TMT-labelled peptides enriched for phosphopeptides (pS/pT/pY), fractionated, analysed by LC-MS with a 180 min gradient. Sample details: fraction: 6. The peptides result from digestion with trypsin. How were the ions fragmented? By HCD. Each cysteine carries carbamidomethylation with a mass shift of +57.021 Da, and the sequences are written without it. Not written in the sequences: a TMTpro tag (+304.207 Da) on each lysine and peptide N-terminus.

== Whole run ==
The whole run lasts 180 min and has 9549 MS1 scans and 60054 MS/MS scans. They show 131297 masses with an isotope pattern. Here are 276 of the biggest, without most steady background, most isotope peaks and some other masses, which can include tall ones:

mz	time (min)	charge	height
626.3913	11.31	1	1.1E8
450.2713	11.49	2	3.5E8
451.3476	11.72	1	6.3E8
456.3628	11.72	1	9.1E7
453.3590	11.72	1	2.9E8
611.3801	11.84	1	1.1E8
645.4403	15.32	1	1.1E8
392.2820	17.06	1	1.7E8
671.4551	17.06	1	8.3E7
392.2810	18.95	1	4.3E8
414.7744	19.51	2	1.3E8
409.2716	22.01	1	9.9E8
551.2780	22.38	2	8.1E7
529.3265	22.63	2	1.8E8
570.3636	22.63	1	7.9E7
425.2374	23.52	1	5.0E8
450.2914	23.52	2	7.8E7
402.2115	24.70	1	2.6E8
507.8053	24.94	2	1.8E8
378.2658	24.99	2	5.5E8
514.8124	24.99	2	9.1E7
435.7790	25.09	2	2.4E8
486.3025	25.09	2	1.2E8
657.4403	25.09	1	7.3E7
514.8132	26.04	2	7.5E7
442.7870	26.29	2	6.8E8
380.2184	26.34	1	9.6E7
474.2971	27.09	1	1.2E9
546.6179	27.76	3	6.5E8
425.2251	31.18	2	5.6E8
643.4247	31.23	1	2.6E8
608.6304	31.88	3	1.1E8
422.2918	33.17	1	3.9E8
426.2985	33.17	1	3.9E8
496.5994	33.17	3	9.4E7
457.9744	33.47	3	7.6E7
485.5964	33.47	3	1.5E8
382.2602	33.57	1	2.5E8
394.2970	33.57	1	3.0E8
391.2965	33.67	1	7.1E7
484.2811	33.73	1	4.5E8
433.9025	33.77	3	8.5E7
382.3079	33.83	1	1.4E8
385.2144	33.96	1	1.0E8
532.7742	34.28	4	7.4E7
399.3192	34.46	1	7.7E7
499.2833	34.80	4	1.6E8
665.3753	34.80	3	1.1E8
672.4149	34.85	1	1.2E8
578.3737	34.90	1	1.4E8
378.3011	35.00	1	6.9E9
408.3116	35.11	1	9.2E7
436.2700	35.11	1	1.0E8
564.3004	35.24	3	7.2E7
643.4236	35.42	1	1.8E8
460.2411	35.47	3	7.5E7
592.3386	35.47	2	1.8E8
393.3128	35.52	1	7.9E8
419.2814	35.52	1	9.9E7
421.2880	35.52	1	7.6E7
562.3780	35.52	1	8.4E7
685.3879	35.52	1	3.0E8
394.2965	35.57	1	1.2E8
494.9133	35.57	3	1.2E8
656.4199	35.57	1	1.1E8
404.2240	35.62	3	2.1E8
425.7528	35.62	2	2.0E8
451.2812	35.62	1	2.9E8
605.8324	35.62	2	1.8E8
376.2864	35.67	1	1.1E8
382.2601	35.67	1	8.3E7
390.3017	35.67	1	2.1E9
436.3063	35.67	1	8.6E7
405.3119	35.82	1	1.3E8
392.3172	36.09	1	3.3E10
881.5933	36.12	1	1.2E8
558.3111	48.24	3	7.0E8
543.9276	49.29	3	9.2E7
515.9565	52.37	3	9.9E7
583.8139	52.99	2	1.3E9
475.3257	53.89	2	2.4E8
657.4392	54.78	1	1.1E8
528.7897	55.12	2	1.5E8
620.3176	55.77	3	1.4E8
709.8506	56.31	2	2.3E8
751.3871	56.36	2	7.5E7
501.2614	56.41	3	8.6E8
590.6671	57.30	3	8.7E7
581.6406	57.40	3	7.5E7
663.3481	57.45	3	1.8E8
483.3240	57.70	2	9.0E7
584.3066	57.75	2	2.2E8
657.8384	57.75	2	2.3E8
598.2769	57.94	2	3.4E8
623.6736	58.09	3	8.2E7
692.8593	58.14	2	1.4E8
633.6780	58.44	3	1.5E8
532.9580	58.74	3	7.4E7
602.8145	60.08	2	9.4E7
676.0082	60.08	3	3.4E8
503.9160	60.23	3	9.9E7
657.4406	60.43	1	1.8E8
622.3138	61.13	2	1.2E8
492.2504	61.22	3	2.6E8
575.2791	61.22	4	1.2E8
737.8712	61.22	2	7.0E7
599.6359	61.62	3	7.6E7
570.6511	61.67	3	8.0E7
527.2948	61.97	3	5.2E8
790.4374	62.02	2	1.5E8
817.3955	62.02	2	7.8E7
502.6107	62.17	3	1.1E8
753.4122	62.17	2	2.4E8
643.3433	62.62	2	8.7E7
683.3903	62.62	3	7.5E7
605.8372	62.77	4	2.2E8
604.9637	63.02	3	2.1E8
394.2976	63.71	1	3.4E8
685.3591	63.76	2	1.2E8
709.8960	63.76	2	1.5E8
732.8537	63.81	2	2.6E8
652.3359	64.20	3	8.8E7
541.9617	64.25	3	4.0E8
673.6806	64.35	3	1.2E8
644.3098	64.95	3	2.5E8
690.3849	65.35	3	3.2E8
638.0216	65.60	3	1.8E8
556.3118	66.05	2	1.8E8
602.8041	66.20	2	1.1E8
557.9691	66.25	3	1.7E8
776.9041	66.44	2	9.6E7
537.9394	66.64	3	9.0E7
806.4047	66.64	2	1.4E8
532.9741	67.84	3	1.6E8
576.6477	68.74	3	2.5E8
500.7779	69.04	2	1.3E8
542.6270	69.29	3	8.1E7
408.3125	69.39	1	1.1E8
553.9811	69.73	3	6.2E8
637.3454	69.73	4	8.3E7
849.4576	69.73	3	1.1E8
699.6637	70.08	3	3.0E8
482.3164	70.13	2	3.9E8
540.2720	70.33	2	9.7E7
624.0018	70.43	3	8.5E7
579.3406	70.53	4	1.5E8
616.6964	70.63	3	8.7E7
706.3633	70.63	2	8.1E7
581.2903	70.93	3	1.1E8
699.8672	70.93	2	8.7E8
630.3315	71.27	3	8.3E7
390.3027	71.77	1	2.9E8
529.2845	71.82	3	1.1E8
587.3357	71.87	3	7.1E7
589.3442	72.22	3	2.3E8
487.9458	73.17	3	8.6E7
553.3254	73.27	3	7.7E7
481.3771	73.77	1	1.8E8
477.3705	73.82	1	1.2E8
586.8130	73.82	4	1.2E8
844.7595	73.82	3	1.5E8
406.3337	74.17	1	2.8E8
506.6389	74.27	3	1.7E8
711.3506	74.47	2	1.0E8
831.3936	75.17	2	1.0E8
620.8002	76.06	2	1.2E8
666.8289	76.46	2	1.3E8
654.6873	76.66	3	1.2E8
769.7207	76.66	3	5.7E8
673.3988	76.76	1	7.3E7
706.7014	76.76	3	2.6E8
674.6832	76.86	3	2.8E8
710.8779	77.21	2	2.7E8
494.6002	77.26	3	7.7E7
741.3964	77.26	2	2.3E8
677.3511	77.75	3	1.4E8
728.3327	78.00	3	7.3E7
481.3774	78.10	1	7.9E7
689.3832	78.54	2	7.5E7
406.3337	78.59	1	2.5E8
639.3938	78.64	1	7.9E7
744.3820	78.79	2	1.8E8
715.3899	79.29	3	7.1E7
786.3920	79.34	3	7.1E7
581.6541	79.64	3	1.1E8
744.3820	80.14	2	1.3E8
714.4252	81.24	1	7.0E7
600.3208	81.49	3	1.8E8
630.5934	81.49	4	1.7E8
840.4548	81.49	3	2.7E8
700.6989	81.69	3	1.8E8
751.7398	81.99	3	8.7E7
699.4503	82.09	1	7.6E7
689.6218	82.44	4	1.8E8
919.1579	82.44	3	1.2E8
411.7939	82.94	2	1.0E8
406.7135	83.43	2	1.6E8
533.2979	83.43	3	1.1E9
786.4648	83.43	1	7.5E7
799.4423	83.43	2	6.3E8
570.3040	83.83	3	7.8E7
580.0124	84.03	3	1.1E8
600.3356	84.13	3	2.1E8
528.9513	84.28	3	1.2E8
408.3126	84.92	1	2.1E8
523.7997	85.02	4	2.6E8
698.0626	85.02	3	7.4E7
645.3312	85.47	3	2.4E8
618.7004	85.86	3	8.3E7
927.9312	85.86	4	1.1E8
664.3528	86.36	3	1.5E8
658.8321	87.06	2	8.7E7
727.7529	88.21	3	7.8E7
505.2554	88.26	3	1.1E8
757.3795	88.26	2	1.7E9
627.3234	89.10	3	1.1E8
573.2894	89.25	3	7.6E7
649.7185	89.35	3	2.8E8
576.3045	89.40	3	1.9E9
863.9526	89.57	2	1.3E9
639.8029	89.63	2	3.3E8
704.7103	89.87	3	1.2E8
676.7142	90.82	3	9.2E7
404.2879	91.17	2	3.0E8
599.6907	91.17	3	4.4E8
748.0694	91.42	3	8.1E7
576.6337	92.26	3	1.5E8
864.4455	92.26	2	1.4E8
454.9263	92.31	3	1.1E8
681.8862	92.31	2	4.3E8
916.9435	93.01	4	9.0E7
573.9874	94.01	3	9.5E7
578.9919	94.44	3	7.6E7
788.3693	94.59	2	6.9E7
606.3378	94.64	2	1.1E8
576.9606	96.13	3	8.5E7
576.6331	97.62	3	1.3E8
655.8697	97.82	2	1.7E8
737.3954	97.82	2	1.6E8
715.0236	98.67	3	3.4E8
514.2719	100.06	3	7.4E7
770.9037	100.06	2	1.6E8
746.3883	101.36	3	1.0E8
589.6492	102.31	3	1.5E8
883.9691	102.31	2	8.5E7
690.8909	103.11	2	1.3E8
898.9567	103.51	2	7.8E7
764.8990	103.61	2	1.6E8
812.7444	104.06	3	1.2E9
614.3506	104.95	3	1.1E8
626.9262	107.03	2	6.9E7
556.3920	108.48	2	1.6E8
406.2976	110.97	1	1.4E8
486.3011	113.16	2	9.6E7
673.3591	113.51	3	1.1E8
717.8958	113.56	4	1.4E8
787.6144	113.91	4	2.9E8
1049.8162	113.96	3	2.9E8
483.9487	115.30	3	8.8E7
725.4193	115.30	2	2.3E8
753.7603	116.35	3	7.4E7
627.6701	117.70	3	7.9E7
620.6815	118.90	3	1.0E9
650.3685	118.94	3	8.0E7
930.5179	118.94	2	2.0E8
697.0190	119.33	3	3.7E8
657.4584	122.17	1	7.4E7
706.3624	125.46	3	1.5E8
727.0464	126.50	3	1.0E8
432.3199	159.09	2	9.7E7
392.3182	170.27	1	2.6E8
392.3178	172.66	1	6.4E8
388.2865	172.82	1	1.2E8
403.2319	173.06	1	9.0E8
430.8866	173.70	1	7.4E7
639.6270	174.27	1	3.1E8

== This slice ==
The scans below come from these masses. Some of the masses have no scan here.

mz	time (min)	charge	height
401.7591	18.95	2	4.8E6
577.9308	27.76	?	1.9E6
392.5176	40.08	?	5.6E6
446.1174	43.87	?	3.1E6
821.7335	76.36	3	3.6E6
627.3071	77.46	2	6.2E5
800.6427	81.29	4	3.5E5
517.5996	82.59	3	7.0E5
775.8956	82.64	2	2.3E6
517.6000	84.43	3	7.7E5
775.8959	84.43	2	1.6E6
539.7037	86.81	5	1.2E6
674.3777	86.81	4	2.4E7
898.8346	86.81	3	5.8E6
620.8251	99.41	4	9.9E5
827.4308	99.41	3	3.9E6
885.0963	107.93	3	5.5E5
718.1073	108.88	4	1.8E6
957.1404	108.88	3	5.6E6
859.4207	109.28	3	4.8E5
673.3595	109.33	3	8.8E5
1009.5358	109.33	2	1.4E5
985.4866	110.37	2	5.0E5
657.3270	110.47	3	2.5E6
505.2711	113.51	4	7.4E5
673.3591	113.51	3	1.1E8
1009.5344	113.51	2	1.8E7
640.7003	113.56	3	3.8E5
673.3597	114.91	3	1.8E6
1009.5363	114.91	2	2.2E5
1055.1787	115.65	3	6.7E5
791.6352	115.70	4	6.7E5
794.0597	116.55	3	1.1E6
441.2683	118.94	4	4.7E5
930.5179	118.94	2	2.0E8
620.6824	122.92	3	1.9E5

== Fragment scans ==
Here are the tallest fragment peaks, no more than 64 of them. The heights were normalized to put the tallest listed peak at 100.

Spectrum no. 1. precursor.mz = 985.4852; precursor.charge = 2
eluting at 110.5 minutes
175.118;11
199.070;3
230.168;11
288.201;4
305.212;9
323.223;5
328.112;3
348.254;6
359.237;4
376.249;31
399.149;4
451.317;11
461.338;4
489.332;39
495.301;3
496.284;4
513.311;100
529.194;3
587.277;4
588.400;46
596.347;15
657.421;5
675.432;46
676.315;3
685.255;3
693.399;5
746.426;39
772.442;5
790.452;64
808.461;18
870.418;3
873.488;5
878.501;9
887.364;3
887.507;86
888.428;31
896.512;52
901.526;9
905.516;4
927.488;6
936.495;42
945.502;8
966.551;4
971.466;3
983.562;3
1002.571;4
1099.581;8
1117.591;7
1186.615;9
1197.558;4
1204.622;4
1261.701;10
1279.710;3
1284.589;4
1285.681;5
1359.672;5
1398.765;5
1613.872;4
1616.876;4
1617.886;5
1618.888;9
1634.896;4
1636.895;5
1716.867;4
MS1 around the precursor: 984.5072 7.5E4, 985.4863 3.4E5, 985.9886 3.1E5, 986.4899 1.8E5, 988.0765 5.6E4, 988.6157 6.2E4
Proposed sequence: ALVSPET[Phospho]PPT[Phospho]PGALR
Probability correct: 0.99
Fragment assignments: 175.12 (y1), 288.20 (y2), 359.24 (y3), 513.31 (y5), 888.43 (y8), 376.25 (b1), 489.33 (b2), 588.40 (b3), 675.43 (b4), 901.53 (b6), 496.28 (y5-NH3), 596.35 (y6-H3PO4), 676.32 (y6-H2O), 693.40 (y7-H3PO4), 790.45 (y8-H3PO4), 870.42 (y8-H2O), 971.47 (y9-H3PO4), 1197.56 (y11-H3PO4), 1284.59 (y12-H3PO4), 657.42 (b4-H2O), 1359.67 (b10-H3PO4), 348.25 (a1), 461.34 (a2), 936.50 (p-H3PO4++), 305.21 (tag ion)

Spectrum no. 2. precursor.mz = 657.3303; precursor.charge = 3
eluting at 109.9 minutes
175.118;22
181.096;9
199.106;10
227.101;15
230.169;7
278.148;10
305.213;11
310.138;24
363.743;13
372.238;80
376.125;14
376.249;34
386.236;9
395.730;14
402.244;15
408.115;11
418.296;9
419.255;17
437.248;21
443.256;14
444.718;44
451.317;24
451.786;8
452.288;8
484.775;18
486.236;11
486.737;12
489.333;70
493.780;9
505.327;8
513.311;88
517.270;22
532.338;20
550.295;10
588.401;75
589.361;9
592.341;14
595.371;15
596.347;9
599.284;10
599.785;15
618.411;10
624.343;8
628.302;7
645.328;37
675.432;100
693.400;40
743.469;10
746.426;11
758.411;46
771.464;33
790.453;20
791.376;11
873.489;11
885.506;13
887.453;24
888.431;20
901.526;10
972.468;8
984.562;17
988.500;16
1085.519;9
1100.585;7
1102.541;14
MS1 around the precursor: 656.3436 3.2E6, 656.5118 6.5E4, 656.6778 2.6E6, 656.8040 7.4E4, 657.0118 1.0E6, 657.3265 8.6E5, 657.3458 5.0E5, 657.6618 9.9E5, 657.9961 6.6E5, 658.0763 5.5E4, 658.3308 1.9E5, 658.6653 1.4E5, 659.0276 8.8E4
The same neutral mass as scan 1, in a different charge state. Recurring here: scan 1's b1, b2, b3, b4, b6, y1, y5 and y8.
Proposed sequence: ALVSPET[Phospho]PPT[Phospho]PGALR
Probability correct: 0.90
Fragment assignments: 175.12 (y1), 513.31 (y5), 791.38 (y7), 888.43 (y8), 444.72 (y8++), 376.25 (b1), 489.33 (b2), 588.40 (b3), 675.43 (b4), 901.53 (b6), 596.35 (y6-H3PO4), 693.40 (y7-H3PO4), 790.45 (y8-H3PO4), 395.73 (y8-H3PO4++), 486.24 (y9-H3PO4++), 599.28 (y11-H3PO4++), 984.56 (b7-H3PO4), 199.11 (internal PE-CO), 227.10 (internal PE), 376.13 (internal T[Phospho]PP), 408.12 (internal PET[Phospho]), 305.21 (tag ion), 486.74 (y9-H3PO4++ 13C)

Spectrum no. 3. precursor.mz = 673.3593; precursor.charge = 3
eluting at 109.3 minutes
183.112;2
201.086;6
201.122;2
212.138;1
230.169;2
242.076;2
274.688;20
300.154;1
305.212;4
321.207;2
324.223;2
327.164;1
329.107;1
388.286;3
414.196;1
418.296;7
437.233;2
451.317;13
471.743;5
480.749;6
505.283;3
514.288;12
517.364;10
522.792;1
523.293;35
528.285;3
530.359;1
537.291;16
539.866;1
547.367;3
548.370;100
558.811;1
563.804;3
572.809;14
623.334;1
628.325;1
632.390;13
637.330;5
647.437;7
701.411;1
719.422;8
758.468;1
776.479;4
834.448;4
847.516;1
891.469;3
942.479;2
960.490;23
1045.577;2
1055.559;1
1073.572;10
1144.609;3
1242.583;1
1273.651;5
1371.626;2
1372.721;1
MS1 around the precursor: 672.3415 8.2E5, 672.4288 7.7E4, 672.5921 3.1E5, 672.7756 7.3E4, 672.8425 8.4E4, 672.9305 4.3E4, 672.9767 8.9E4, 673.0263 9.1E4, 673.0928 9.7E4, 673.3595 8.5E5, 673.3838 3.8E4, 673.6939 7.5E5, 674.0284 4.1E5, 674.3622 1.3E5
Proposed sequence: LVDSDGS[Phospho]LAEVPK
Probability correct: 0.98
Fragment assignments: 451.32 (y1), 548.37 (y2), 274.69 (y2++), 647.44 (y3), 324.22 (y3++), 776.48 (y4), 847.52 (y5), 418.30 (b1), 517.36 (b2), 632.39 (b3), 719.42 (b4), 834.45 (b5), 891.47 (b6), 1242.58 (b9), 1371.63 (b10), 530.36 (y2-H2O), 758.47 (y4-H2O), 701.41 (b4-H2O), 960.49 (b7-H3PO4), 1073.57 (b8-H3PO4), 1144.61 (b9-H3PO4), 1273.65 (b10-H3PO4), 1372.72 (b11-H3PO4), 201.09 (internal AE), 300.15 (internal AEV), 305.21 (tag ion)

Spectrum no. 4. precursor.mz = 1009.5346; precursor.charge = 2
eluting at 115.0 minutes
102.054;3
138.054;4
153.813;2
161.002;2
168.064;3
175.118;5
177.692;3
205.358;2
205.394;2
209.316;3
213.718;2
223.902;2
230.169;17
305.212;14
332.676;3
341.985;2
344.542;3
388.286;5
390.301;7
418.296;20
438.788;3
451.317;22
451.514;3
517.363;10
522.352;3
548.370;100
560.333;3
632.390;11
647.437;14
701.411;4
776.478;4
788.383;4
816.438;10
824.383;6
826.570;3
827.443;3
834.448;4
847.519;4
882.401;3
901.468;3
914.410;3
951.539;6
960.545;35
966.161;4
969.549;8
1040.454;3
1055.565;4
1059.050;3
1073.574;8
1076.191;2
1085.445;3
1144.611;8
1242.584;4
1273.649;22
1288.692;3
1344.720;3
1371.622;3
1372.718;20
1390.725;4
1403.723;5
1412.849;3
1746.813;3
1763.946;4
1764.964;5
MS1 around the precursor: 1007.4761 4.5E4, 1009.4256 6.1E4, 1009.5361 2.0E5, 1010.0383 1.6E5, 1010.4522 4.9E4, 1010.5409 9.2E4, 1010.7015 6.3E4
Same neutral mass as scan 3, in a different charge state, but 6 min later. A modification may sit on another residue here, which would move the fragments between the two sites. The peaks in common include that scan's b3, b9, b10, y1, y2, y3, y4 and y5.
Proposed sequence: LVDS[Phospho]DGSLAEVPK
Probability correct: 0.85
Other contenders: LVDSDGS[Phospho]LAEVPK (0.15)
The peaks do not settle the modification site.
Fragment assignments, taking the likeliest candidate: 451.32 (y1), 548.37 (y2), 647.44 (y3), 776.48 (y4), 847.52 (y5), 418.30 (b1), 517.36 (b2), 632.39 (b3), 914.41 (b5), 1242.58 (b9), 1371.62 (b10), 1288.69 (y10-H3PO4), 1403.72 (y11-H3PO4), 701.41 (b4-H3PO4), 816.44 (b5-H3PO4), 1040.45 (b7-H2O), 1073.57 (b8-H3PO4), 1144.61 (b9-H3PO4), 1273.65 (b10-H3PO4), 1372.72 (b11-H3PO4), 390.30 (a1), 960.55 (p-H3PO4++), 102.05 (immonium E), 305.21 (tag ion)

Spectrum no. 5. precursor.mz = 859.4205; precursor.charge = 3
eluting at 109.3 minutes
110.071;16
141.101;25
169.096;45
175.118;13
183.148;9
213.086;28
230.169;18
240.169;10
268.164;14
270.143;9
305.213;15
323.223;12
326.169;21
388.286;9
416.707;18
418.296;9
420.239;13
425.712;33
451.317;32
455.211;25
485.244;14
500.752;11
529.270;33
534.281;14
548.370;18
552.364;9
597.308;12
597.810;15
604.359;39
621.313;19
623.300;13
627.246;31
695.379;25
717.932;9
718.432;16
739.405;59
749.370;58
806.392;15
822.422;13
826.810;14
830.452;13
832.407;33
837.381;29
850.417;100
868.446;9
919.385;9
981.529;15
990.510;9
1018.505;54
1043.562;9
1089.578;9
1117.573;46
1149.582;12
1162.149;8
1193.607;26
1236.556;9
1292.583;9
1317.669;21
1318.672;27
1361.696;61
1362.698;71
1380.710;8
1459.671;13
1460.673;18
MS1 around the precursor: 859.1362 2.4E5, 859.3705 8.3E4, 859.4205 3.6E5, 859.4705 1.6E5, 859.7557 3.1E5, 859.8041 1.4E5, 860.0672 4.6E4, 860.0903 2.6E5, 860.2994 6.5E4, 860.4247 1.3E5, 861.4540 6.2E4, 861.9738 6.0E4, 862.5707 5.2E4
Proposed sequence: DNSQTPAVPAPDLEPIPSTS[Phospho]R
Probability correct: 0.50
Other contenders: DNSQTPAVPAPDLEPIPS[Phospho]TSR (0.35); DNSQTPAVPAPDLEPIPST[Phospho]SR (0.15)
The peaks do not settle the modification site.
Fragment assignments, taking the likeliest candidate: 175.12 (y1), 627.25 (y5), 837.38 (y7), 1459.67 (y13), 420.24 (b1), 534.28 (b2), 621.31 (b3), 749.37 (b4), 850.42 (b5), 1018.51 (b7), 1117.57 (b8), 529.27 (y5-H3PO4), 739.41 (y7-H3PO4), 868.45 (y8-H3PO4), 981.53 (y9-H3PO4), 1193.61 (y11-H3PO4), 597.31 (y11-H3PO4++), 1361.70 (y13-H3PO4), 806.39 (y15-H2O++), 832.41 (b5-H2O), 822.42 (a5), 990.51 (a7), 1089.58 (a8), 141.10 (internal PA-CO), 169.10 (internal PA), 213.09 (internal PD), 268.16 (internal PAV), 270.14 (internal TPA), 326.17 (internal PDL), 455.21 (internal PDLE), 623.30 (internal PAPDLE), 305.21 (tag ion), 597.81 (y11-H3PO4++ 13C), 1362.70 (y13-H3PO4 13C), 1460.67 (y13 13C)

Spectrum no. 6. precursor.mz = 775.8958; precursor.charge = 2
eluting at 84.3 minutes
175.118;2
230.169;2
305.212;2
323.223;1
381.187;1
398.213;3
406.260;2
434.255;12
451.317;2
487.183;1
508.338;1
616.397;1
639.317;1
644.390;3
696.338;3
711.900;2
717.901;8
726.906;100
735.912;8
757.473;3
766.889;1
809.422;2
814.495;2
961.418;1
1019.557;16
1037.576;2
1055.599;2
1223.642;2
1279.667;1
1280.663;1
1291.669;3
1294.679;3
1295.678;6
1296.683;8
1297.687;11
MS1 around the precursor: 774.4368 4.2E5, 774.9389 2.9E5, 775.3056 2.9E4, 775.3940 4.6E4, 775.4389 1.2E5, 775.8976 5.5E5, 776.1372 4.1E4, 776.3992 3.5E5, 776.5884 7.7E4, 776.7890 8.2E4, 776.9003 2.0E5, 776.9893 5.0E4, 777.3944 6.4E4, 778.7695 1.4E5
Proposed sequence: EPLLGPGSPGS[Phospho]R
Probability correct: 0.85
Other contenders: EPLLGPGS[Phospho]PGSR (0.10)
The peaks do not settle the modification site.
Fragment assignments, taking the likeliest candidate: 175.12 (y1), 434.26 (b1), 644.39 (b3), 757.47 (b4), 814.50 (b5), 1055.60 (b8), 398.21 (y4-H3PO4), 639.32 (y7-H3PO4), 696.34 (y8-H3PO4), 809.42 (y9-H3PO4), 1019.56 (y11-H3PO4), 406.26 (a1), 616.40 (a3), 726.91 (p-H3PO4++), 766.89 (p-H2O++), 305.21 (tag ion)

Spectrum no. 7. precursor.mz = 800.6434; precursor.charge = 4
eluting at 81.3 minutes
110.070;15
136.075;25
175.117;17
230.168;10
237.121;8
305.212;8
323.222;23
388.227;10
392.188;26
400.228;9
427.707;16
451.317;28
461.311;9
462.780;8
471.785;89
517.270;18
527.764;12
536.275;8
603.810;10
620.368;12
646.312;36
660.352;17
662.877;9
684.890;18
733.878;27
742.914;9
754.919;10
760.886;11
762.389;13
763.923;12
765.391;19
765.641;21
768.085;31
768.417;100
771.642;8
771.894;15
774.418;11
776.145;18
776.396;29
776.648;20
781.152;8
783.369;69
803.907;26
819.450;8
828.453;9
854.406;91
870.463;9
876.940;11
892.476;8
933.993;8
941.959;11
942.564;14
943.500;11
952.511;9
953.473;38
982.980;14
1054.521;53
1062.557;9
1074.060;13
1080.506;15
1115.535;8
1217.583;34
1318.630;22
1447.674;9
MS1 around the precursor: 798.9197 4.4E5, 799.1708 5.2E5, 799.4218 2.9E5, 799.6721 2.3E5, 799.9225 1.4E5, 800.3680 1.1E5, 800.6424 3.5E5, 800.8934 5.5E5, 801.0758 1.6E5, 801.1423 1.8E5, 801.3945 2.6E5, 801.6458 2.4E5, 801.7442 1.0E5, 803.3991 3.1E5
Proposed sequence: RPLTTS[Phospho]PSLEGTQETYTVAHEENVR
Probability correct: 0.85
Other contenders: RPLTT[Phospho]SPSLEGTQETYTVAHEENVR (0.05); RPLT[Phospho]TSPSLEGTQETYTVAHEENVR (0.05)
The peaks do not settle the modification site.
Fragment assignments, taking the likeliest candidate: 175.12 (y1), 388.23 (y3), 517.27 (y4), 646.31 (y5), 783.37 (y6), 392.19 (y6++), 854.41 (y7), 427.71 (y7++), 953.47 (y8), 1054.52 (y9), 527.76 (y9++), 1217.58 (y10), 1318.63 (y11), 1447.67 (y12), 1080.51 (y19++), 461.31 (b1), 733.88 (b10++), 762.39 (b11++), 876.94 (b13++), 942.56 (b6-H3PO4), 471.79 (b6-H3PO4++), 603.81 (b8-H2O++), 620.37 (b9-H3PO4++), 660.35 (b9-H2O++), 684.89 (b10-H3PO4++), 763.92 (b12-H3PO4++), 803.91 (b12-H2O++), 892.48 (b14-H3PO4++), 982.98 (b15-H2O++), 1115.54 (b17-NH3++), 776.15 (p-H3PO4++++), 110.07 (immonium H), 136.08 (immonium Y), 305.21 (tag ion), 776.40 (p-H3PO4++++ 13C), 776.65 (p-H3PO4++++ 13C2)

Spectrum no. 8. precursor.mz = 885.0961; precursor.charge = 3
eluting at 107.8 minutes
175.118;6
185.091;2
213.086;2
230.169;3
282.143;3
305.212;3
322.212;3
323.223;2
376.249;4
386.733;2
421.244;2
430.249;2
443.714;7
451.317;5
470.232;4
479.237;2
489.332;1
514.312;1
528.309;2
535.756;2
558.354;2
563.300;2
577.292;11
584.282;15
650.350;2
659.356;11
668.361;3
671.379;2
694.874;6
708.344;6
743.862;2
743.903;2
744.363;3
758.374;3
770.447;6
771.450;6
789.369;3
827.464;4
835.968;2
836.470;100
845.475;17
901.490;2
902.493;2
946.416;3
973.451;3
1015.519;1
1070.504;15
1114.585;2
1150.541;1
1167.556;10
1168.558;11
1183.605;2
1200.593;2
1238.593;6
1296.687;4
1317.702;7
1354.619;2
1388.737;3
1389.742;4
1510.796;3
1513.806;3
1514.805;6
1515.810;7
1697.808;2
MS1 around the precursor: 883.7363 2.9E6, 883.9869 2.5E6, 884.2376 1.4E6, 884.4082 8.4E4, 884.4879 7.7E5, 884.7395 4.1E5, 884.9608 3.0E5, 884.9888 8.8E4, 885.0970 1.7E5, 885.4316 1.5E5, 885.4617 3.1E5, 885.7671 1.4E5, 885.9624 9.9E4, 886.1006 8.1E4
Proposed sequence: RLS[Phospho]ESPVFDAPPSPPDSLSDR
Probability correct: 0.90
Other contenders: RLSES[Phospho]PVFDAPPSPPDSLSDR (0.10)
The peaks do not settle the modification site.
Fragment assignments, taking the likeliest candidate: 175.12 (y1), 577.29 (y5), 789.37 (y7), 443.71 (y8++), 973.45 (y9), 1070.50 (y10), 535.76 (y10++), 1167.56 (y11), 584.28 (y11++), 1238.59 (y12), 479.24 (b5++), 708.34 (b9++), 743.86 (b10++), 322.21 (b3-H3PO4++), 386.73 (b4-H3PO4++), 430.25 (b5-H3PO4++), 470.23 (b5-H2O++), 528.31 (b7-H3PO4++), 1317.70 (b9-H3PO4), 659.36 (b9-H3PO4++), 1388.74 (b10-H3PO4), 694.87 (b10-H3PO4++), 282.14 (internal PPS), 305.21 (tag ion), 744.36 (b10++ 13C), 1168.56 (y11 13C), 1389.74 (b10-H3PO4 13C)

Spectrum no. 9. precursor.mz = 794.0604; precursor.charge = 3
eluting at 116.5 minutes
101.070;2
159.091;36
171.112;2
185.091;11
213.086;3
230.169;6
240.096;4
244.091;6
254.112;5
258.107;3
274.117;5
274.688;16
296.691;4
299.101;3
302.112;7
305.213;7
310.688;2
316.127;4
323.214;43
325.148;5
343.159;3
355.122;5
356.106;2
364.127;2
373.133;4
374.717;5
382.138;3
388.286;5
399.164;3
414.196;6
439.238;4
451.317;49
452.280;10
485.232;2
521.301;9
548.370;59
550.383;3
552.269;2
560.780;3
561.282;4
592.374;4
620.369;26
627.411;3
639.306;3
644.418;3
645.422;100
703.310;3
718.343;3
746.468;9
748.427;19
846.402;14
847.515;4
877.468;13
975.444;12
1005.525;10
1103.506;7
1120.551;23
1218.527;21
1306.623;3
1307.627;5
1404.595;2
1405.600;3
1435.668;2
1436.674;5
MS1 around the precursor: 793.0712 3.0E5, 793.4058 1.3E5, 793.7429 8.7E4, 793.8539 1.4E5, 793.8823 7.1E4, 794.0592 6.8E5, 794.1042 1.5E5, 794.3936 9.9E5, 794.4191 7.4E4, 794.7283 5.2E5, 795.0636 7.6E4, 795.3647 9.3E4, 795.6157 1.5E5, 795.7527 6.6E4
Proposed sequence: FS[Phospho]VQEQDWETTPPK
Probability correct: 0.99
Fragment assignments: 451.32 (y1), 548.37 (y2), 274.69 (y2++), 645.42 (y3), 323.21 (y3++), 746.47 (y4), 847.52 (y5), 452.28 (b1), 718.34 (b3), 846.40 (b4), 975.44 (b5), 1103.51 (b6), 1218.53 (b7), 1404.60 (b8), 627.41 (y3-H2O), 521.30 (b2-H3PO4), 620.37 (b3-H3PO4), 748.43 (b4-H3PO4), 877.47 (b5-H3PO4), 1005.53 (b6-H3PO4), 1120.55 (b7-H3PO4), 1306.62 (b8-H3PO4), 1435.67 (b9-H3PO4), 240.10 (internal QE-H2O), 244.09 (internal QD), 258.11 (internal QE), 274.12 (internal DW-CO), 302.11 (internal DW), 316.13 (internal WE), 355.12 (internal EQD-H2O), 373.13 (internal EQD), 485.23 (internal VQEQ), 101.07 (immonium Q), 159.09 (immonium W), 305.21 (tag ion), 1307.63 (b8-H3PO4 13C), 1405.60 (b8 13C)

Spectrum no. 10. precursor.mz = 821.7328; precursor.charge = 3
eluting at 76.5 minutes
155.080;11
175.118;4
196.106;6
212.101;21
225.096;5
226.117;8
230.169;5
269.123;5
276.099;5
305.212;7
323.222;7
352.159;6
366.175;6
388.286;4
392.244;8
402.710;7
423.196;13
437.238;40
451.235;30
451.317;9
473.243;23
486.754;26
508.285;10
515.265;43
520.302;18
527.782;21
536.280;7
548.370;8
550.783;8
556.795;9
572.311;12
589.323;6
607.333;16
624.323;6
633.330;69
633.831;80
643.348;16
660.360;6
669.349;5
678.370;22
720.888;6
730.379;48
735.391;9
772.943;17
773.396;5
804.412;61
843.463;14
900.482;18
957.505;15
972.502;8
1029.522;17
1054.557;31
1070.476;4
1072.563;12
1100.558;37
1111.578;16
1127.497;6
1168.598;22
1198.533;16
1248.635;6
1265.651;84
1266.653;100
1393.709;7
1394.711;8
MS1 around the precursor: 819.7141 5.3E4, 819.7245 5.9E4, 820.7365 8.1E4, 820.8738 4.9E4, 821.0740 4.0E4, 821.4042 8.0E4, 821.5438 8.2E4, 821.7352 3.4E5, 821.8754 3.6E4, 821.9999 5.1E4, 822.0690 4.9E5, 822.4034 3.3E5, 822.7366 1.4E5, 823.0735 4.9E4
Proposed sequence: SGASAGS[Phospho]PAGAPGGPGGLSAVGSGPR
Probability correct: 0.99
Fragment assignments: 175.12 (y1), 473.24 (y5), 572.31 (y6), 643.35 (y7), 730.38 (y8), 843.46 (y9), 900.48 (y10), 957.51 (y11), 1054.56 (y12), 527.78 (y12++), 1111.58 (y13), 1168.60 (y14), 1265.65 (y15), 633.33 (y15++), 1393.71 (y17), 392.24 (b1), 520.30 (b3), 607.33 (b4), 678.37 (b5), 735.39 (b6), 1070.48 (b9), 1127.50 (b10), 1198.53 (b11), 1248.64 (y15-NH3), 624.32 (y15-H2O++), 589.32 (b4-H2O), 660.36 (b5-H2O), 804.41 (b7-H3PO4), 972.50 (b9-H3PO4), 1029.52 (b10-H3PO4), 1100.56 (b11-H3PO4), 155.08 (internal PG), 212.10 (internal PGG), 226.12 (internal PAG), 269.12 (internal GGPG), 366.18 (internal PGGPG), 423.20 (internal PGGPGG), 305.21 (tag ion), 633.83 (y15++ 13C), 1266.65 (y15 13C), 1394.71 (y17 13C)

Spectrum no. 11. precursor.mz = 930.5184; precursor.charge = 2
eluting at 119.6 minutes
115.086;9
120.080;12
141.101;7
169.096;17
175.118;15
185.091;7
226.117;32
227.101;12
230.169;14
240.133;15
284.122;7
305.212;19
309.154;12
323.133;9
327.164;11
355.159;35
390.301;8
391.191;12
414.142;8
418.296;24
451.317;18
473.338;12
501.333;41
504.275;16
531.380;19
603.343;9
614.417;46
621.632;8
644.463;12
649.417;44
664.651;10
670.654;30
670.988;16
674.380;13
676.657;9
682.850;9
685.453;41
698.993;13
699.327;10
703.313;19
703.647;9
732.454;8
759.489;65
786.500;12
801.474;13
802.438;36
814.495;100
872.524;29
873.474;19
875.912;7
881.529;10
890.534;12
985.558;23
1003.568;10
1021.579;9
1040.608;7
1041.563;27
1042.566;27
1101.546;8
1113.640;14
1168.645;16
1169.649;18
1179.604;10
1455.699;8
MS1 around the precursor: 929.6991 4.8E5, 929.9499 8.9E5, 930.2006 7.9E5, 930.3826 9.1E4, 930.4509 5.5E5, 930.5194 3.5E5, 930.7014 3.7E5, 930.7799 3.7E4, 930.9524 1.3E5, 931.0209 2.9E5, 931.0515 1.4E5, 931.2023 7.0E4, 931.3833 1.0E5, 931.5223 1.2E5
Proposed sequence: LLLDPSST[Phospho]PTK
Probability correct: 0.80
Other contenders: LLLDPSS[Phospho]TPTK (0.10); LLLDPS[Phospho]STPTK (0.10)
The peaks do not settle the modification site.
Fragment assignments, taking the likeliest candidate: 451.32 (y1), 649.42 (y3), 1101.55 (y7), 418.30 (b1), 531.38 (b2), 644.46 (b3), 759.49 (b4), 732.45 (y4-H3PO4), 1003.57 (y7-H3PO4), 1113.64 (b8-H3PO4), 390.30 (a1), 881.53 (p-H3PO4++), 305.21 (tag ion)

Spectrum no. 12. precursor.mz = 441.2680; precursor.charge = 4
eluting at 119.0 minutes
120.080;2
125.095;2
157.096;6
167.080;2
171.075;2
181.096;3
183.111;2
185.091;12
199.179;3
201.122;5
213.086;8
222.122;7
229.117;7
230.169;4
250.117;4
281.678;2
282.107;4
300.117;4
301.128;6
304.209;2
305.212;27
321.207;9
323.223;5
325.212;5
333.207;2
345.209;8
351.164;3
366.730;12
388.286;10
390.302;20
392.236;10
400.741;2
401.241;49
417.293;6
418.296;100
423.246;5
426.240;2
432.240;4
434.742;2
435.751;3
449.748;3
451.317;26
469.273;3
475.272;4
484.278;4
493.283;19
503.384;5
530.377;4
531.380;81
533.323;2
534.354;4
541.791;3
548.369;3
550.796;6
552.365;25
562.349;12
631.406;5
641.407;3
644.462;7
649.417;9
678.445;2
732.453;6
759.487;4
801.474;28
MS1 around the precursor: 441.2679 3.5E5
Proposed sequence: unidentified

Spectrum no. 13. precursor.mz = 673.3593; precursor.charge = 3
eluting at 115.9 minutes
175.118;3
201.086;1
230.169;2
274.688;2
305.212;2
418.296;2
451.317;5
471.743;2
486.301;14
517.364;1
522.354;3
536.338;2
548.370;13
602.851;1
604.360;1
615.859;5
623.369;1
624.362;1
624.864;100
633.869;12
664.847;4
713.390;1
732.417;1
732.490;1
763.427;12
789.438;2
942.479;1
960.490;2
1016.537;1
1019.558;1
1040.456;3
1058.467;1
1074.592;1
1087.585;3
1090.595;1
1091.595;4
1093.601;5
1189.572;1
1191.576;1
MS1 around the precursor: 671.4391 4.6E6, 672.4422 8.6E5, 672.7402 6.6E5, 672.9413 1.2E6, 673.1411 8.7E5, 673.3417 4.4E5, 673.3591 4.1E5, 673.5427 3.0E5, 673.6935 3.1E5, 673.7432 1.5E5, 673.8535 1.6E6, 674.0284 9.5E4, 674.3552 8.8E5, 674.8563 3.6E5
Same precursor as scan 3, but 7 min later. A modification may sit on another residue here, which would move the fragments between the two sites. Recurring here: that scan's b1, b2, y1, y2 and y2++.
Proposed sequence: LVDS[Phospho]DGSLAEVPK
Probability correct: 0.70
Other contenders: LVDSDGS[Phospho]LAEVPK (0.10)
The peaks do not settle the modification site.
Fragment assignments, taking the likeliest candidate: 451.32 (y1), 548.37 (y2), 274.69 (y2++), 418.30 (b1), 517.36 (b2), 1058.47 (b7), 960.49 (b7-H3PO4), 1040.46 (b7-H2O), 305.21 (tag ion)

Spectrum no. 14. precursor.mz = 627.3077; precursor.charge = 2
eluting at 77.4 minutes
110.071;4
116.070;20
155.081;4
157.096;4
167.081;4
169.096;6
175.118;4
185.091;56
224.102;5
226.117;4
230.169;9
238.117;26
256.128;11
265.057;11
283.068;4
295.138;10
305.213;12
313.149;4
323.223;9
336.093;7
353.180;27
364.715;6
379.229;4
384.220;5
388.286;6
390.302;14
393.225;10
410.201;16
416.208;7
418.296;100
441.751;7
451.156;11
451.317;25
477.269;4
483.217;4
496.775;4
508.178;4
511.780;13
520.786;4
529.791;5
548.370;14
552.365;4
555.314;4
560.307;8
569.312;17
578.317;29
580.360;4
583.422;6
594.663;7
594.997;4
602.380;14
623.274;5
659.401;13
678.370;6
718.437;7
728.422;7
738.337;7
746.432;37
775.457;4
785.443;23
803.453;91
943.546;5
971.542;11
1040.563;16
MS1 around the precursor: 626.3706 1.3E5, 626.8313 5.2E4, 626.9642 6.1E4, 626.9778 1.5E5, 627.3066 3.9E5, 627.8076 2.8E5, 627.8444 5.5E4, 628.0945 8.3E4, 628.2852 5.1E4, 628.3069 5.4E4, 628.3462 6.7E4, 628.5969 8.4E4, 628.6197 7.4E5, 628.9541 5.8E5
Proposed sequence: LPSGSGPAS[Phospho]P
Probability correct: 0.99
Fragment assignments: 116.07 (y1), 283.07 (y2), 451.16 (y4), 508.18 (y5), 418.30 (b1), 602.38 (b3), 659.40 (b4), 746.43 (b5), 803.45 (b6), 971.54 (b8), 185.09 (y2-H3PO4), 265.06 (y2-H2O), 256.13 (y3-H3PO4), 336.09 (y3-H2O), 353.18 (y4-H3PO4), 410.20 (y5-H3PO4), 738.34 (y9-H3PO4), 728.42 (b5-H2O), 785.44 (b6-H2O), 1040.56 (b9-H3PO4), 390.30 (a1), 718.44 (a5), 775.46 (a6), 943.55 (a8), 578.32 (p-H3PO4++), 155.08 (internal GP), 169.10 (internal PA), 226.12 (internal GPA), 313.15 (internal SGPA), 483.22 (internal PSGSGP), 305.21 (tag ion)

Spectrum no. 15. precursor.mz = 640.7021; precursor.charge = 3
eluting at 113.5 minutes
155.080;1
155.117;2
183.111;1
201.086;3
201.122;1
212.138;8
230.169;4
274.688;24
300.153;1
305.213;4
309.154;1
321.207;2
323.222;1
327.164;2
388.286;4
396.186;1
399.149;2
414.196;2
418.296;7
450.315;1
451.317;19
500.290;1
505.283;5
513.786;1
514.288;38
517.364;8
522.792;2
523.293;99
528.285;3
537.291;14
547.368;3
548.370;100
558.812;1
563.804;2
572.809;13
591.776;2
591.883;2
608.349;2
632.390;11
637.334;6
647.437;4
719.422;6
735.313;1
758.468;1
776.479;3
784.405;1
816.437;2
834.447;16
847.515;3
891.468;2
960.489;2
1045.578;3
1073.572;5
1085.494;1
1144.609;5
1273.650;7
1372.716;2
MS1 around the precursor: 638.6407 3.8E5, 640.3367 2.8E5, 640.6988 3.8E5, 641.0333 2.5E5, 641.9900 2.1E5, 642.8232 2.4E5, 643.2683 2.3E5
Relative to scan 4, this peptide measures about 97.97 Da lighter. Shared peaks include that scan's b1, b2, b3, y1, y2, y3, y4 and y5. Moved by the same mass: that scan's b9 to 1144.61, b10 to 1273.65.
Proposed sequence: LVDSDGS[Dehydrated]LAEVPK
Probability correct: 0.90
Fragment assignments: 451.32 (y1), 548.37 (y2), 274.69 (y2++), 647.44 (y3), 776.48 (y4), 847.52 (y5), 418.30 (b1), 517.36 (b2), 632.39 (b3), 719.42 (b4), 834.45 (b5), 891.47 (b6), 960.49 (b7), 1073.57 (b8), 1144.61 (b9), 1273.65 (b10), 1372.72 (b11), 758.47 (y4-H2O), 816.44 (b5-H2O), 1045.58 (a8), 155.12 (internal S[Dehydrated]L-CO), 183.11 (internal S[Dehydrated]L), 201.09 (internal AE), 300.15 (internal AEV), 305.21 (tag ion)

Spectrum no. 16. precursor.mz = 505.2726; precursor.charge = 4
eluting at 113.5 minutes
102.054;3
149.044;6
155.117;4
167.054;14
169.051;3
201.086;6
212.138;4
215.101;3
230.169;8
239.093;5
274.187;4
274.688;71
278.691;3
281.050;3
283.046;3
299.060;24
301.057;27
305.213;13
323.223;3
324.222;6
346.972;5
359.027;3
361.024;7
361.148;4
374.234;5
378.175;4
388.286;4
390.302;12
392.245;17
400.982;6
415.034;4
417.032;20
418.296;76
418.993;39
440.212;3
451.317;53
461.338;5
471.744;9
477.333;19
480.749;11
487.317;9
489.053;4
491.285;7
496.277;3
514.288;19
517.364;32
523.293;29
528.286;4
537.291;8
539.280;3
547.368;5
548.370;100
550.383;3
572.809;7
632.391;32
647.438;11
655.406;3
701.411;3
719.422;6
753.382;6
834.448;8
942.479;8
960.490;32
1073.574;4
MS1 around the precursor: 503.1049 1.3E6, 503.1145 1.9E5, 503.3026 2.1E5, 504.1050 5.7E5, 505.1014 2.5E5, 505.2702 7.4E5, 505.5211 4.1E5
The same neutral mass as scan 3, in a different charge state, but 4 min later. Recurring here: that scan's b3, b4, b5, y1, y2, y2++, y3 and y3++.
Proposed sequence: LVDSDGS[Phospho]LAEVPK
Probability correct: 0.98
Fragment assignments: 451.32 (y1), 548.37 (y2), 274.69 (y2++), 647.44 (y3), 324.22 (y3++), 418.30 (b1), 517.36 (b2), 632.39 (b3), 719.42 (b4), 834.45 (b5), 701.41 (b4-H2O), 960.49 (b7-H3PO4), 1073.57 (b8-H3PO4), 390.30 (a1), 201.09 (internal AE), 215.10 (internal VD), 102.05 (immonium E), 305.21 (tag ion)

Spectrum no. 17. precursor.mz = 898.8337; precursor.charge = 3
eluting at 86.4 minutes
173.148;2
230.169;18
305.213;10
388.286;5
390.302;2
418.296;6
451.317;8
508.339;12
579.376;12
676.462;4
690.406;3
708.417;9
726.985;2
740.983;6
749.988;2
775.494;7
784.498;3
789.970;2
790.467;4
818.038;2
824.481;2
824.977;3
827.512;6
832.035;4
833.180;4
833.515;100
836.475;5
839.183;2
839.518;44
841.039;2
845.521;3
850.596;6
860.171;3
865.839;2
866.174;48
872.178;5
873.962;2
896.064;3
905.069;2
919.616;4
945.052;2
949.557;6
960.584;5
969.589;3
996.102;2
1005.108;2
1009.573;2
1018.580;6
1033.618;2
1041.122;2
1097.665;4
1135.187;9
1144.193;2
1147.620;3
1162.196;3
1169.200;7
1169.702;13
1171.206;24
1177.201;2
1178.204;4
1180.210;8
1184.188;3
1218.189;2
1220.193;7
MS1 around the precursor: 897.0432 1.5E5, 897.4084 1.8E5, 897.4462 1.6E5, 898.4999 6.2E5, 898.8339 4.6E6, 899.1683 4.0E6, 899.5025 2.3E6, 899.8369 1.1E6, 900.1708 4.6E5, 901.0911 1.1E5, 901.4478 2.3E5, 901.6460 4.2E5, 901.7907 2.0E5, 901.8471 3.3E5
Proposed sequence: LKS[Phospho]KES[Phospho]LQEAGK
Probability correct: 0.99
Fragment assignments: 451.32 (y1), 508.34 (y2), 579.38 (y3), 708.42 (y4), 836.48 (y5), 949.56 (y6), 418.30 (b1), 850.60 (b2), 789.97 (b5++), 690.41 (y4-H2O), 1018.58 (y7-H3PO4), 1147.62 (y8-H3PO4), 790.47 (y9-H3PO4++), 873.96 (y10-H3PO4++), 919.62 (b3-H3PO4), 676.46 (b4-H3PO4++), 740.98 (b5-H3PO4++), 824.48 (b6-H3PO4++), 945.05 (b8-H3PO4++), 1009.57 (b9-H3PO4++), 390.30 (a1), 866.17 (p-H3PO4+++), 305.21 (tag ion), 824.98 (b6-H3PO4++ 13C)

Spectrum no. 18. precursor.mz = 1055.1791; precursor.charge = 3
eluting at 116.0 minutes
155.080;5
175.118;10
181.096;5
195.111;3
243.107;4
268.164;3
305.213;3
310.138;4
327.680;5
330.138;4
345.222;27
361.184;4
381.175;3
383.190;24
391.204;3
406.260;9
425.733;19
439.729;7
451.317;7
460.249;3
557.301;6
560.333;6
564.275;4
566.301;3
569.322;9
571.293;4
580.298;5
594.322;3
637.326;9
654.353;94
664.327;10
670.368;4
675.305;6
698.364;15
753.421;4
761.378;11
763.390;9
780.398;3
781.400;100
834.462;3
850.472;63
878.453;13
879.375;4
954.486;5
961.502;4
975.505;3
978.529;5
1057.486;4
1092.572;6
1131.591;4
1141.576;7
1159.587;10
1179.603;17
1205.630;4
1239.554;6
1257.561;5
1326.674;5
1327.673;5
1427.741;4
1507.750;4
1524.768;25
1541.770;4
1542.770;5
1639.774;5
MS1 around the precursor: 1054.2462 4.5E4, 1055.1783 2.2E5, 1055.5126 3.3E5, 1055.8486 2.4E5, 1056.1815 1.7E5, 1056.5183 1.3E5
Proposed sequence: TYET[Phospho]PPPSPGLDPTFSNQPVPPDAVR
Probability correct: 0.99
Fragment assignments: 175.12 (y1), 345.22 (y3), 460.25 (y4), 557.30 (y5), 654.35 (y6), 327.68 (y6++), 753.42 (y7), 850.47 (y8), 978.53 (y9), 1092.57 (y10), 1179.60 (y11), 1326.67 (y12), 1524.77 (y14), 406.26 (b1), 569.32 (b2), 698.36 (b3), 879.38 (b4), 1257.56 (b8), 637.33 (y6-NH3), 961.50 (y9-NH3), 1507.75 (y14-NH3), 781.40 (b4-H3PO4), 878.45 (b5-H3PO4), 975.51 (b6-H3PO4), 1159.59 (b8-H3PO4), 1239.55 (b8-H2O), 1541.77 (b12-H3PO4), 670.37 (a3), 155.08 (internal PG), 195.11 (internal PP), 243.11 (internal NQ), 268.16 (internal PGL), 310.14 (internal PPD), 330.14 (internal SNQ), 381.18 (internal PPDA), 383.19 (internal PGLD), 675.31 (internal PTFSNQ), 305.21 (tag ion), 1327.67 (y12 13C), 1542.77 (b12-H3PO4 13C)

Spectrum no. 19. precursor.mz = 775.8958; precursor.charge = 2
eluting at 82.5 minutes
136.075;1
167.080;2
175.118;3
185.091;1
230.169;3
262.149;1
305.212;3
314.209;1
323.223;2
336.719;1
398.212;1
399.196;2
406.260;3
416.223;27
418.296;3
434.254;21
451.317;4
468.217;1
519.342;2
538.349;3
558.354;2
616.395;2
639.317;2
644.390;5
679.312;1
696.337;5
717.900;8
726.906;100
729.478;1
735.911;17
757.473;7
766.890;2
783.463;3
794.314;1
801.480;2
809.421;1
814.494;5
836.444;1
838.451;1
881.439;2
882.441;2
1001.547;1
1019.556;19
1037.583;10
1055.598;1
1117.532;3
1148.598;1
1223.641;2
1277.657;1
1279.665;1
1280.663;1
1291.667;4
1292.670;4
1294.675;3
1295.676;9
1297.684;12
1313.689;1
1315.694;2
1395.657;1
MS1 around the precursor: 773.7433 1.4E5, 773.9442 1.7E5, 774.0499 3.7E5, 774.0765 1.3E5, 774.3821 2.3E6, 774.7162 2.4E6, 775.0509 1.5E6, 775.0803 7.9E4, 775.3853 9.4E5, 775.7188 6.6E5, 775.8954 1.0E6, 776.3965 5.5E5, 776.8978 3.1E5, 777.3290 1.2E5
Same precursor as scan 6, but 2 min earlier. A modification may sit on another residue here, which would move the fragments between the two sites. Shared peaks include that scan's b1, b3, b4, b5 and y1.
Proposed sequence: EPLLGPGS[Phospho]PGSR
Probability correct: 0.98
Fragment assignments: 175.12 (y1), 262.15 (y2), 416.22 (y4), 794.31 (y8), 1117.53 (y11), 434.25 (b1), 644.39 (b3), 757.47 (b4), 814.49 (b5), 398.21 (y4-H2O), 399.20 (y4-NH3), 639.32 (y7-H3PO4), 696.34 (y8-H3PO4), 809.42 (y9-H3PO4), 1019.56 (y11-H3PO4), 1037.58 (b8-H3PO4), 406.26 (a1), 616.40 (a3), 729.48 (a4), 726.91 (p-H3PO4++), 766.89 (p-H2O++), 305.21 (tag ion)

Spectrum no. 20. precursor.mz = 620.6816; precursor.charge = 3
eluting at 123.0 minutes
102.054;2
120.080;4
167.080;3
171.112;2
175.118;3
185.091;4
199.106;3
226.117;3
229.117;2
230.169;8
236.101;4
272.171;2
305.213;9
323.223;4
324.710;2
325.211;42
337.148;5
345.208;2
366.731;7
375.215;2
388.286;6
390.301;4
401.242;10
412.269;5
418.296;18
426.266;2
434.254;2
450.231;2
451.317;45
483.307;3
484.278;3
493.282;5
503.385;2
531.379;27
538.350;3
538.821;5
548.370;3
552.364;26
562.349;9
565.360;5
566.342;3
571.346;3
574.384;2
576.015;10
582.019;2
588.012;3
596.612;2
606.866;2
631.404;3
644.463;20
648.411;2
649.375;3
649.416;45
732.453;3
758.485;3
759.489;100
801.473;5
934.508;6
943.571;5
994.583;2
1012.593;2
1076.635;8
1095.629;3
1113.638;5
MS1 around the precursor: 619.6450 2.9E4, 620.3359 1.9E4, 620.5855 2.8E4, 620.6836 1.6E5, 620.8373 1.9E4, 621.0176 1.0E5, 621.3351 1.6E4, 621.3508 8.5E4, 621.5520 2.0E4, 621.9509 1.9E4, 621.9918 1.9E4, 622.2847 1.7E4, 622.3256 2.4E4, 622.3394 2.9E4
Proposed sequence: LLLDPSST[Phospho]PTK
Probability correct: 0.85
Other contenders: LLLDPSS[Phospho]TPTK (0.10)
The peaks do not settle the modification site.
Fragment assignments, taking the likeliest candidate: 451.32 (y1), 552.36 (y2), 649.42 (y3), 325.21 (y3++), 418.30 (b1), 531.38 (b2), 644.46 (b3), 759.49 (b4), 943.57 (b6), 631.40 (y3-H2O), 732.45 (y4-H3PO4), 366.73 (y4-H3PO4++), 450.23 (y5-H2O++), 1012.59 (b7-H2O), 1113.64 (b8-H3PO4), 390.30 (a1), 503.39 (a2), 167.08 (internal PS-H2O), 171.11 (internal PT-CO), 185.09 (internal PS), 199.11 (internal PT), 229.12 (internal LD), 305.21 (tag ion)

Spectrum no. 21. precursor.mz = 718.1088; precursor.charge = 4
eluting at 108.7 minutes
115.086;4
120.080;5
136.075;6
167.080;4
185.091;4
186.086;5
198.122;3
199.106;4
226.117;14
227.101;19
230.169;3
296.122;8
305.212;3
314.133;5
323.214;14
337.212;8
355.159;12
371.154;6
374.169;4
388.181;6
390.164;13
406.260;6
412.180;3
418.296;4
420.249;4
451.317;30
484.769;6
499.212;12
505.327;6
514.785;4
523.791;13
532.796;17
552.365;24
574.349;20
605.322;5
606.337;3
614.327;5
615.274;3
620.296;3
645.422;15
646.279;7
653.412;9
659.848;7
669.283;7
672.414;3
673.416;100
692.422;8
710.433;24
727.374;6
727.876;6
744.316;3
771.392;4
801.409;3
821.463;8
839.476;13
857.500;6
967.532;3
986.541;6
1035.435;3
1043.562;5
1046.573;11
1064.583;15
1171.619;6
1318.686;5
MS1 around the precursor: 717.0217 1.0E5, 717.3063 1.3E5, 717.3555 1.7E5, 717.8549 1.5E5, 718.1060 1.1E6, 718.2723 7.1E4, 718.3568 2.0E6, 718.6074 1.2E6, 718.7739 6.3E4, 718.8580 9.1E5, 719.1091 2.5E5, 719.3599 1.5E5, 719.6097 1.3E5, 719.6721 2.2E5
Proposed sequence: TVS[Phospho]VPSEGQFPEYPQEGTTK
Probability correct: 0.99
Fragment assignments: 451.32 (y1), 552.37 (y2), 653.41 (y3), 710.43 (y4), 839.48 (y5), 967.53 (y6), 1064.58 (y7), 532.80 (y7++), 614.33 (y8++), 727.37 (y10++), 406.26 (b1), 505.33 (b2), 771.39 (b4), 692.42 (y4-H2O), 821.46 (y5-H2O), 1046.57 (y7-H2O), 523.79 (y7-H2O++), 605.32 (y8-H2O++), 574.35 (b3-H3PO4), 673.42 (b4-H3PO4), 857.50 (b6-H3PO4), 986.54 (b7-H3PO4), 1043.56 (b8-H3PO4), 1171.62 (b9-H3PO4), 1318.69 (b10-H3PO4), 167.08 (internal PS-H2O), 185.09 (internal PS), 186.09 (internal GQ), 198.12 (internal PQ-CO), 199.11 (internal PE-CO), 226.12 (internal PQ), 227.10 (internal PE), 296.12 (internal PSE-H2O), 314.13 (internal PSE), 355.16 (internal PQE), 371.15 (internal PSEG), 374.17 (internal FPE), 390.16 (internal PEY), 412.18 (internal PQEG), 499.21 (internal PSEGQ), 615.27 (internal PEYPQ), 646.28 (internal PSEGQF), 744.32 (internal PEYPQE), 120.08 (immonium F), 136.08 (immonium Y), 305.21 (tag ion), 727.88 (y10++ 13C)

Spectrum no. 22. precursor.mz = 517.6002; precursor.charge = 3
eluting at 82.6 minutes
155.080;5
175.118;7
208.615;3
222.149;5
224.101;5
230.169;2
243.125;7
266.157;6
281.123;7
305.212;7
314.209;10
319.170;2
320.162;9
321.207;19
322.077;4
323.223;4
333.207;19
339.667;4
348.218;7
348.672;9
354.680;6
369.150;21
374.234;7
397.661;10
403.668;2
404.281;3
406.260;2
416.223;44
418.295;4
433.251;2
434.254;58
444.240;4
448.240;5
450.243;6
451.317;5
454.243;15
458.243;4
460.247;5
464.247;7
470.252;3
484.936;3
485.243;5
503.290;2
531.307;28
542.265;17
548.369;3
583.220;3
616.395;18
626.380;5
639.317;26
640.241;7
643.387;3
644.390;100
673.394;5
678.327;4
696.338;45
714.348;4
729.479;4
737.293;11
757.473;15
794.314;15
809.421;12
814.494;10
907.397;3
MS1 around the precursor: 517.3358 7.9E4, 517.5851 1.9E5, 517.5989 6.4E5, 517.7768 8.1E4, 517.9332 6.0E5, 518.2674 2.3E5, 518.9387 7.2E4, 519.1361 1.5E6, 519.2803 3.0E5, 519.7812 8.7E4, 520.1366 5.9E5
The same neutral mass as scan 6, at another charge, but 2 min earlier. A modification may sit on another residue here, which would move the fragments between the two sites. Shared peaks include scan 6's b1, b3, b4, b5 and y1.
Proposed sequence: EPLLGPGS[Phospho]PGSR
Probability correct: 0.99
Fragment assignments: 175.12 (y1), 319.17 (y3), 416.22 (y4), 208.62 (y4++), 583.22 (y5), 640.24 (y6), 737.29 (y7), 369.15 (y7++), 794.31 (y8), 397.66 (y8++), 907.40 (y9), 434.25 (b1), 531.31 (b2), 644.39 (b3), 757.47 (b4), 814.49 (b5), 485.24 (y5-H3PO4), 243.13 (y5-H3PO4++), 542.27 (y6-H3PO4), 639.32 (y7-H3PO4), 320.16 (y7-H3PO4++), 696.34 (y8-H3PO4), 348.67 (y8-H3PO4++), 809.42 (y9-H3PO4), 626.38 (b3-H2O), 406.26 (a1), 616.40 (a3), 729.48 (a4), 484.94 (p-H3PO4+++), 155.08 (internal GP), 322.08 (internal PGS[Phospho]), 305.21 (tag ion)

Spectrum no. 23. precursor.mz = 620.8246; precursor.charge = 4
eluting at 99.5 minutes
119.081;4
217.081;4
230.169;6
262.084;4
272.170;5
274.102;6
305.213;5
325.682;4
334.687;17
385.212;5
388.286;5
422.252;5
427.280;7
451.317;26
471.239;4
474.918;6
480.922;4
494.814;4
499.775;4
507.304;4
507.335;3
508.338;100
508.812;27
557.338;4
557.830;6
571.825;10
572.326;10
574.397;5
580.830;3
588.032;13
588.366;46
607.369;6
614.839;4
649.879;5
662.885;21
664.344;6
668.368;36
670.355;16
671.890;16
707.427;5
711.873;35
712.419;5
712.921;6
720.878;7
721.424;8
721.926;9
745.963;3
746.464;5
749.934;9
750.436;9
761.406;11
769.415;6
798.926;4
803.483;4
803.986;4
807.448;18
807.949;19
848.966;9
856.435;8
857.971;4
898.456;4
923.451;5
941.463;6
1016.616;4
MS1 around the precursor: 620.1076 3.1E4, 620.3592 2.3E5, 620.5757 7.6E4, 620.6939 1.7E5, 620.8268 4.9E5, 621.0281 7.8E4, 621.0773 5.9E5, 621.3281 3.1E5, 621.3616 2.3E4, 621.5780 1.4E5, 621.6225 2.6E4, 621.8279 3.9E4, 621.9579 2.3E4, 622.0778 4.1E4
Proposed sequence: LRPLS[Phospho]YPQTVGDTCGK
Probability correct: 0.98
Fragment assignments: 451.32 (y1), 508.34 (y2), 668.37 (y3), 334.69 (y3++), 769.42 (y4), 385.21 (y4++), 941.46 (y6), 471.24 (y6++), 574.40 (b2), 670.36 (b8++), 720.88 (b9++), 798.93 (b11++), 856.44 (b12++), 923.45 (y6-H2O), 427.28 (b5-H3PO4++), 1016.62 (b6-H3PO4), 508.81 (b6-H3PO4++), 557.34 (b7-H3PO4++), 671.89 (b9-H3PO4++), 711.87 (b9-H2O++), 721.42 (b10-H3PO4++), 761.41 (b10-H2O++), 749.93 (b11-H3PO4++), 807.45 (b12-H3PO4++), 857.97 (b13-H3PO4++), 217.08 (internal DT), 262.08 (internal TC), 274.10 (internal GDT), 305.21 (tag ion), 721.93 (b10-H3PO4++ 13C), 750.44 (b11-H3PO4++ 13C), 807.95 (b12-H3PO4++ 13C)

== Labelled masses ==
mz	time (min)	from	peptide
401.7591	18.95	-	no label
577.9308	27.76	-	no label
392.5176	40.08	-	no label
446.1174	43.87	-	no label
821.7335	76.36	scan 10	SGASAGS[Phospho]PAGAPGGPGGLSAVGSGPR
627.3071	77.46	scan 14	LPSGSGPAS[Phospho]P
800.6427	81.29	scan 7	RPLTTS[Phospho]PSLEGTQETYTVAHEENVR (site uncertain)
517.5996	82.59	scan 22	EPLLGPGS[Phospho]PGSR
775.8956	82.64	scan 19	EPLLGPGS[Phospho]PGSR
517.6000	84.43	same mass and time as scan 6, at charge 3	EPLLGPGSPGS[Phospho]R (site uncertain)
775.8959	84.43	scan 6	EPLLGPGSPGS[Phospho]R (site uncertain)
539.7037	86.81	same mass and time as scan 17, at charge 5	LKS[Phospho]KES[Phospho]LQEAGK
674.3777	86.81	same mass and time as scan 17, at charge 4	LKS[Phospho]KES[Phospho]LQEAGK
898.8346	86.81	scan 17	LKS[Phospho]KES[Phospho]LQEAGK
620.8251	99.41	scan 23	LRPLS[Phospho]YPQTVGDTCGK
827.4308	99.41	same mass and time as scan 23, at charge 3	LRPLS[Phospho]YPQTVGDTCGK
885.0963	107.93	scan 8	RLS[Phospho]ESPVFDAPPSPPDSLSDR (site uncertain)
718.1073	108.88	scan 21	TVS[Phospho]VPSEGQFPEYPQEGTTK
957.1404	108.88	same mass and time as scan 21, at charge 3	TVS[Phospho]VPSEGQFPEYPQEGTTK
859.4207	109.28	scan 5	DNSQTPAVPAPDLEPIPSTS[Phospho]R (site uncertain)
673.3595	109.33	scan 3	LVDSDGS[Phospho]LAEVPK
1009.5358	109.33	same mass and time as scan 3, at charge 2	LVDSDGS[Phospho]LAEVPK
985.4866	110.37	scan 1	ALVSPET[Phospho]PPT[Phospho]PGALR
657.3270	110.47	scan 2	ALVSPET[Phospho]PPT[Phospho]PGALR
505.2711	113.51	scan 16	LVDSDGS[Phospho]LAEVPK
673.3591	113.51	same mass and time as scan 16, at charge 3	LVDSDGS[Phospho]LAEVPK
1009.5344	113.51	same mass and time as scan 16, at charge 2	LVDSDGS[Phospho]LAEVPK
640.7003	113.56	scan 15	LVDSDGS[Dehydrated]LAEVPK
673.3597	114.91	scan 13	LVDS[Phospho]DGSLAEVPK (uncertain)
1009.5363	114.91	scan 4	LVDS[Phospho]DGSLAEVPK (site uncertain)
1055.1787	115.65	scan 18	TYET[Phospho]PPPSPGLDPTFSNQPVPPDAVR
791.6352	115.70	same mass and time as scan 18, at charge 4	TYET[Phospho]PPPSPGLDPTFSNQPVPPDAVR
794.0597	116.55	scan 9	FS[Phospho]VQEQDWETTPPK
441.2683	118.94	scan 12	no label
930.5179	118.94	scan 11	LLLDPSST[Phospho]PTK (site uncertain)
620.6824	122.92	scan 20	LLLDPSST[Phospho]PTK (site uncertain)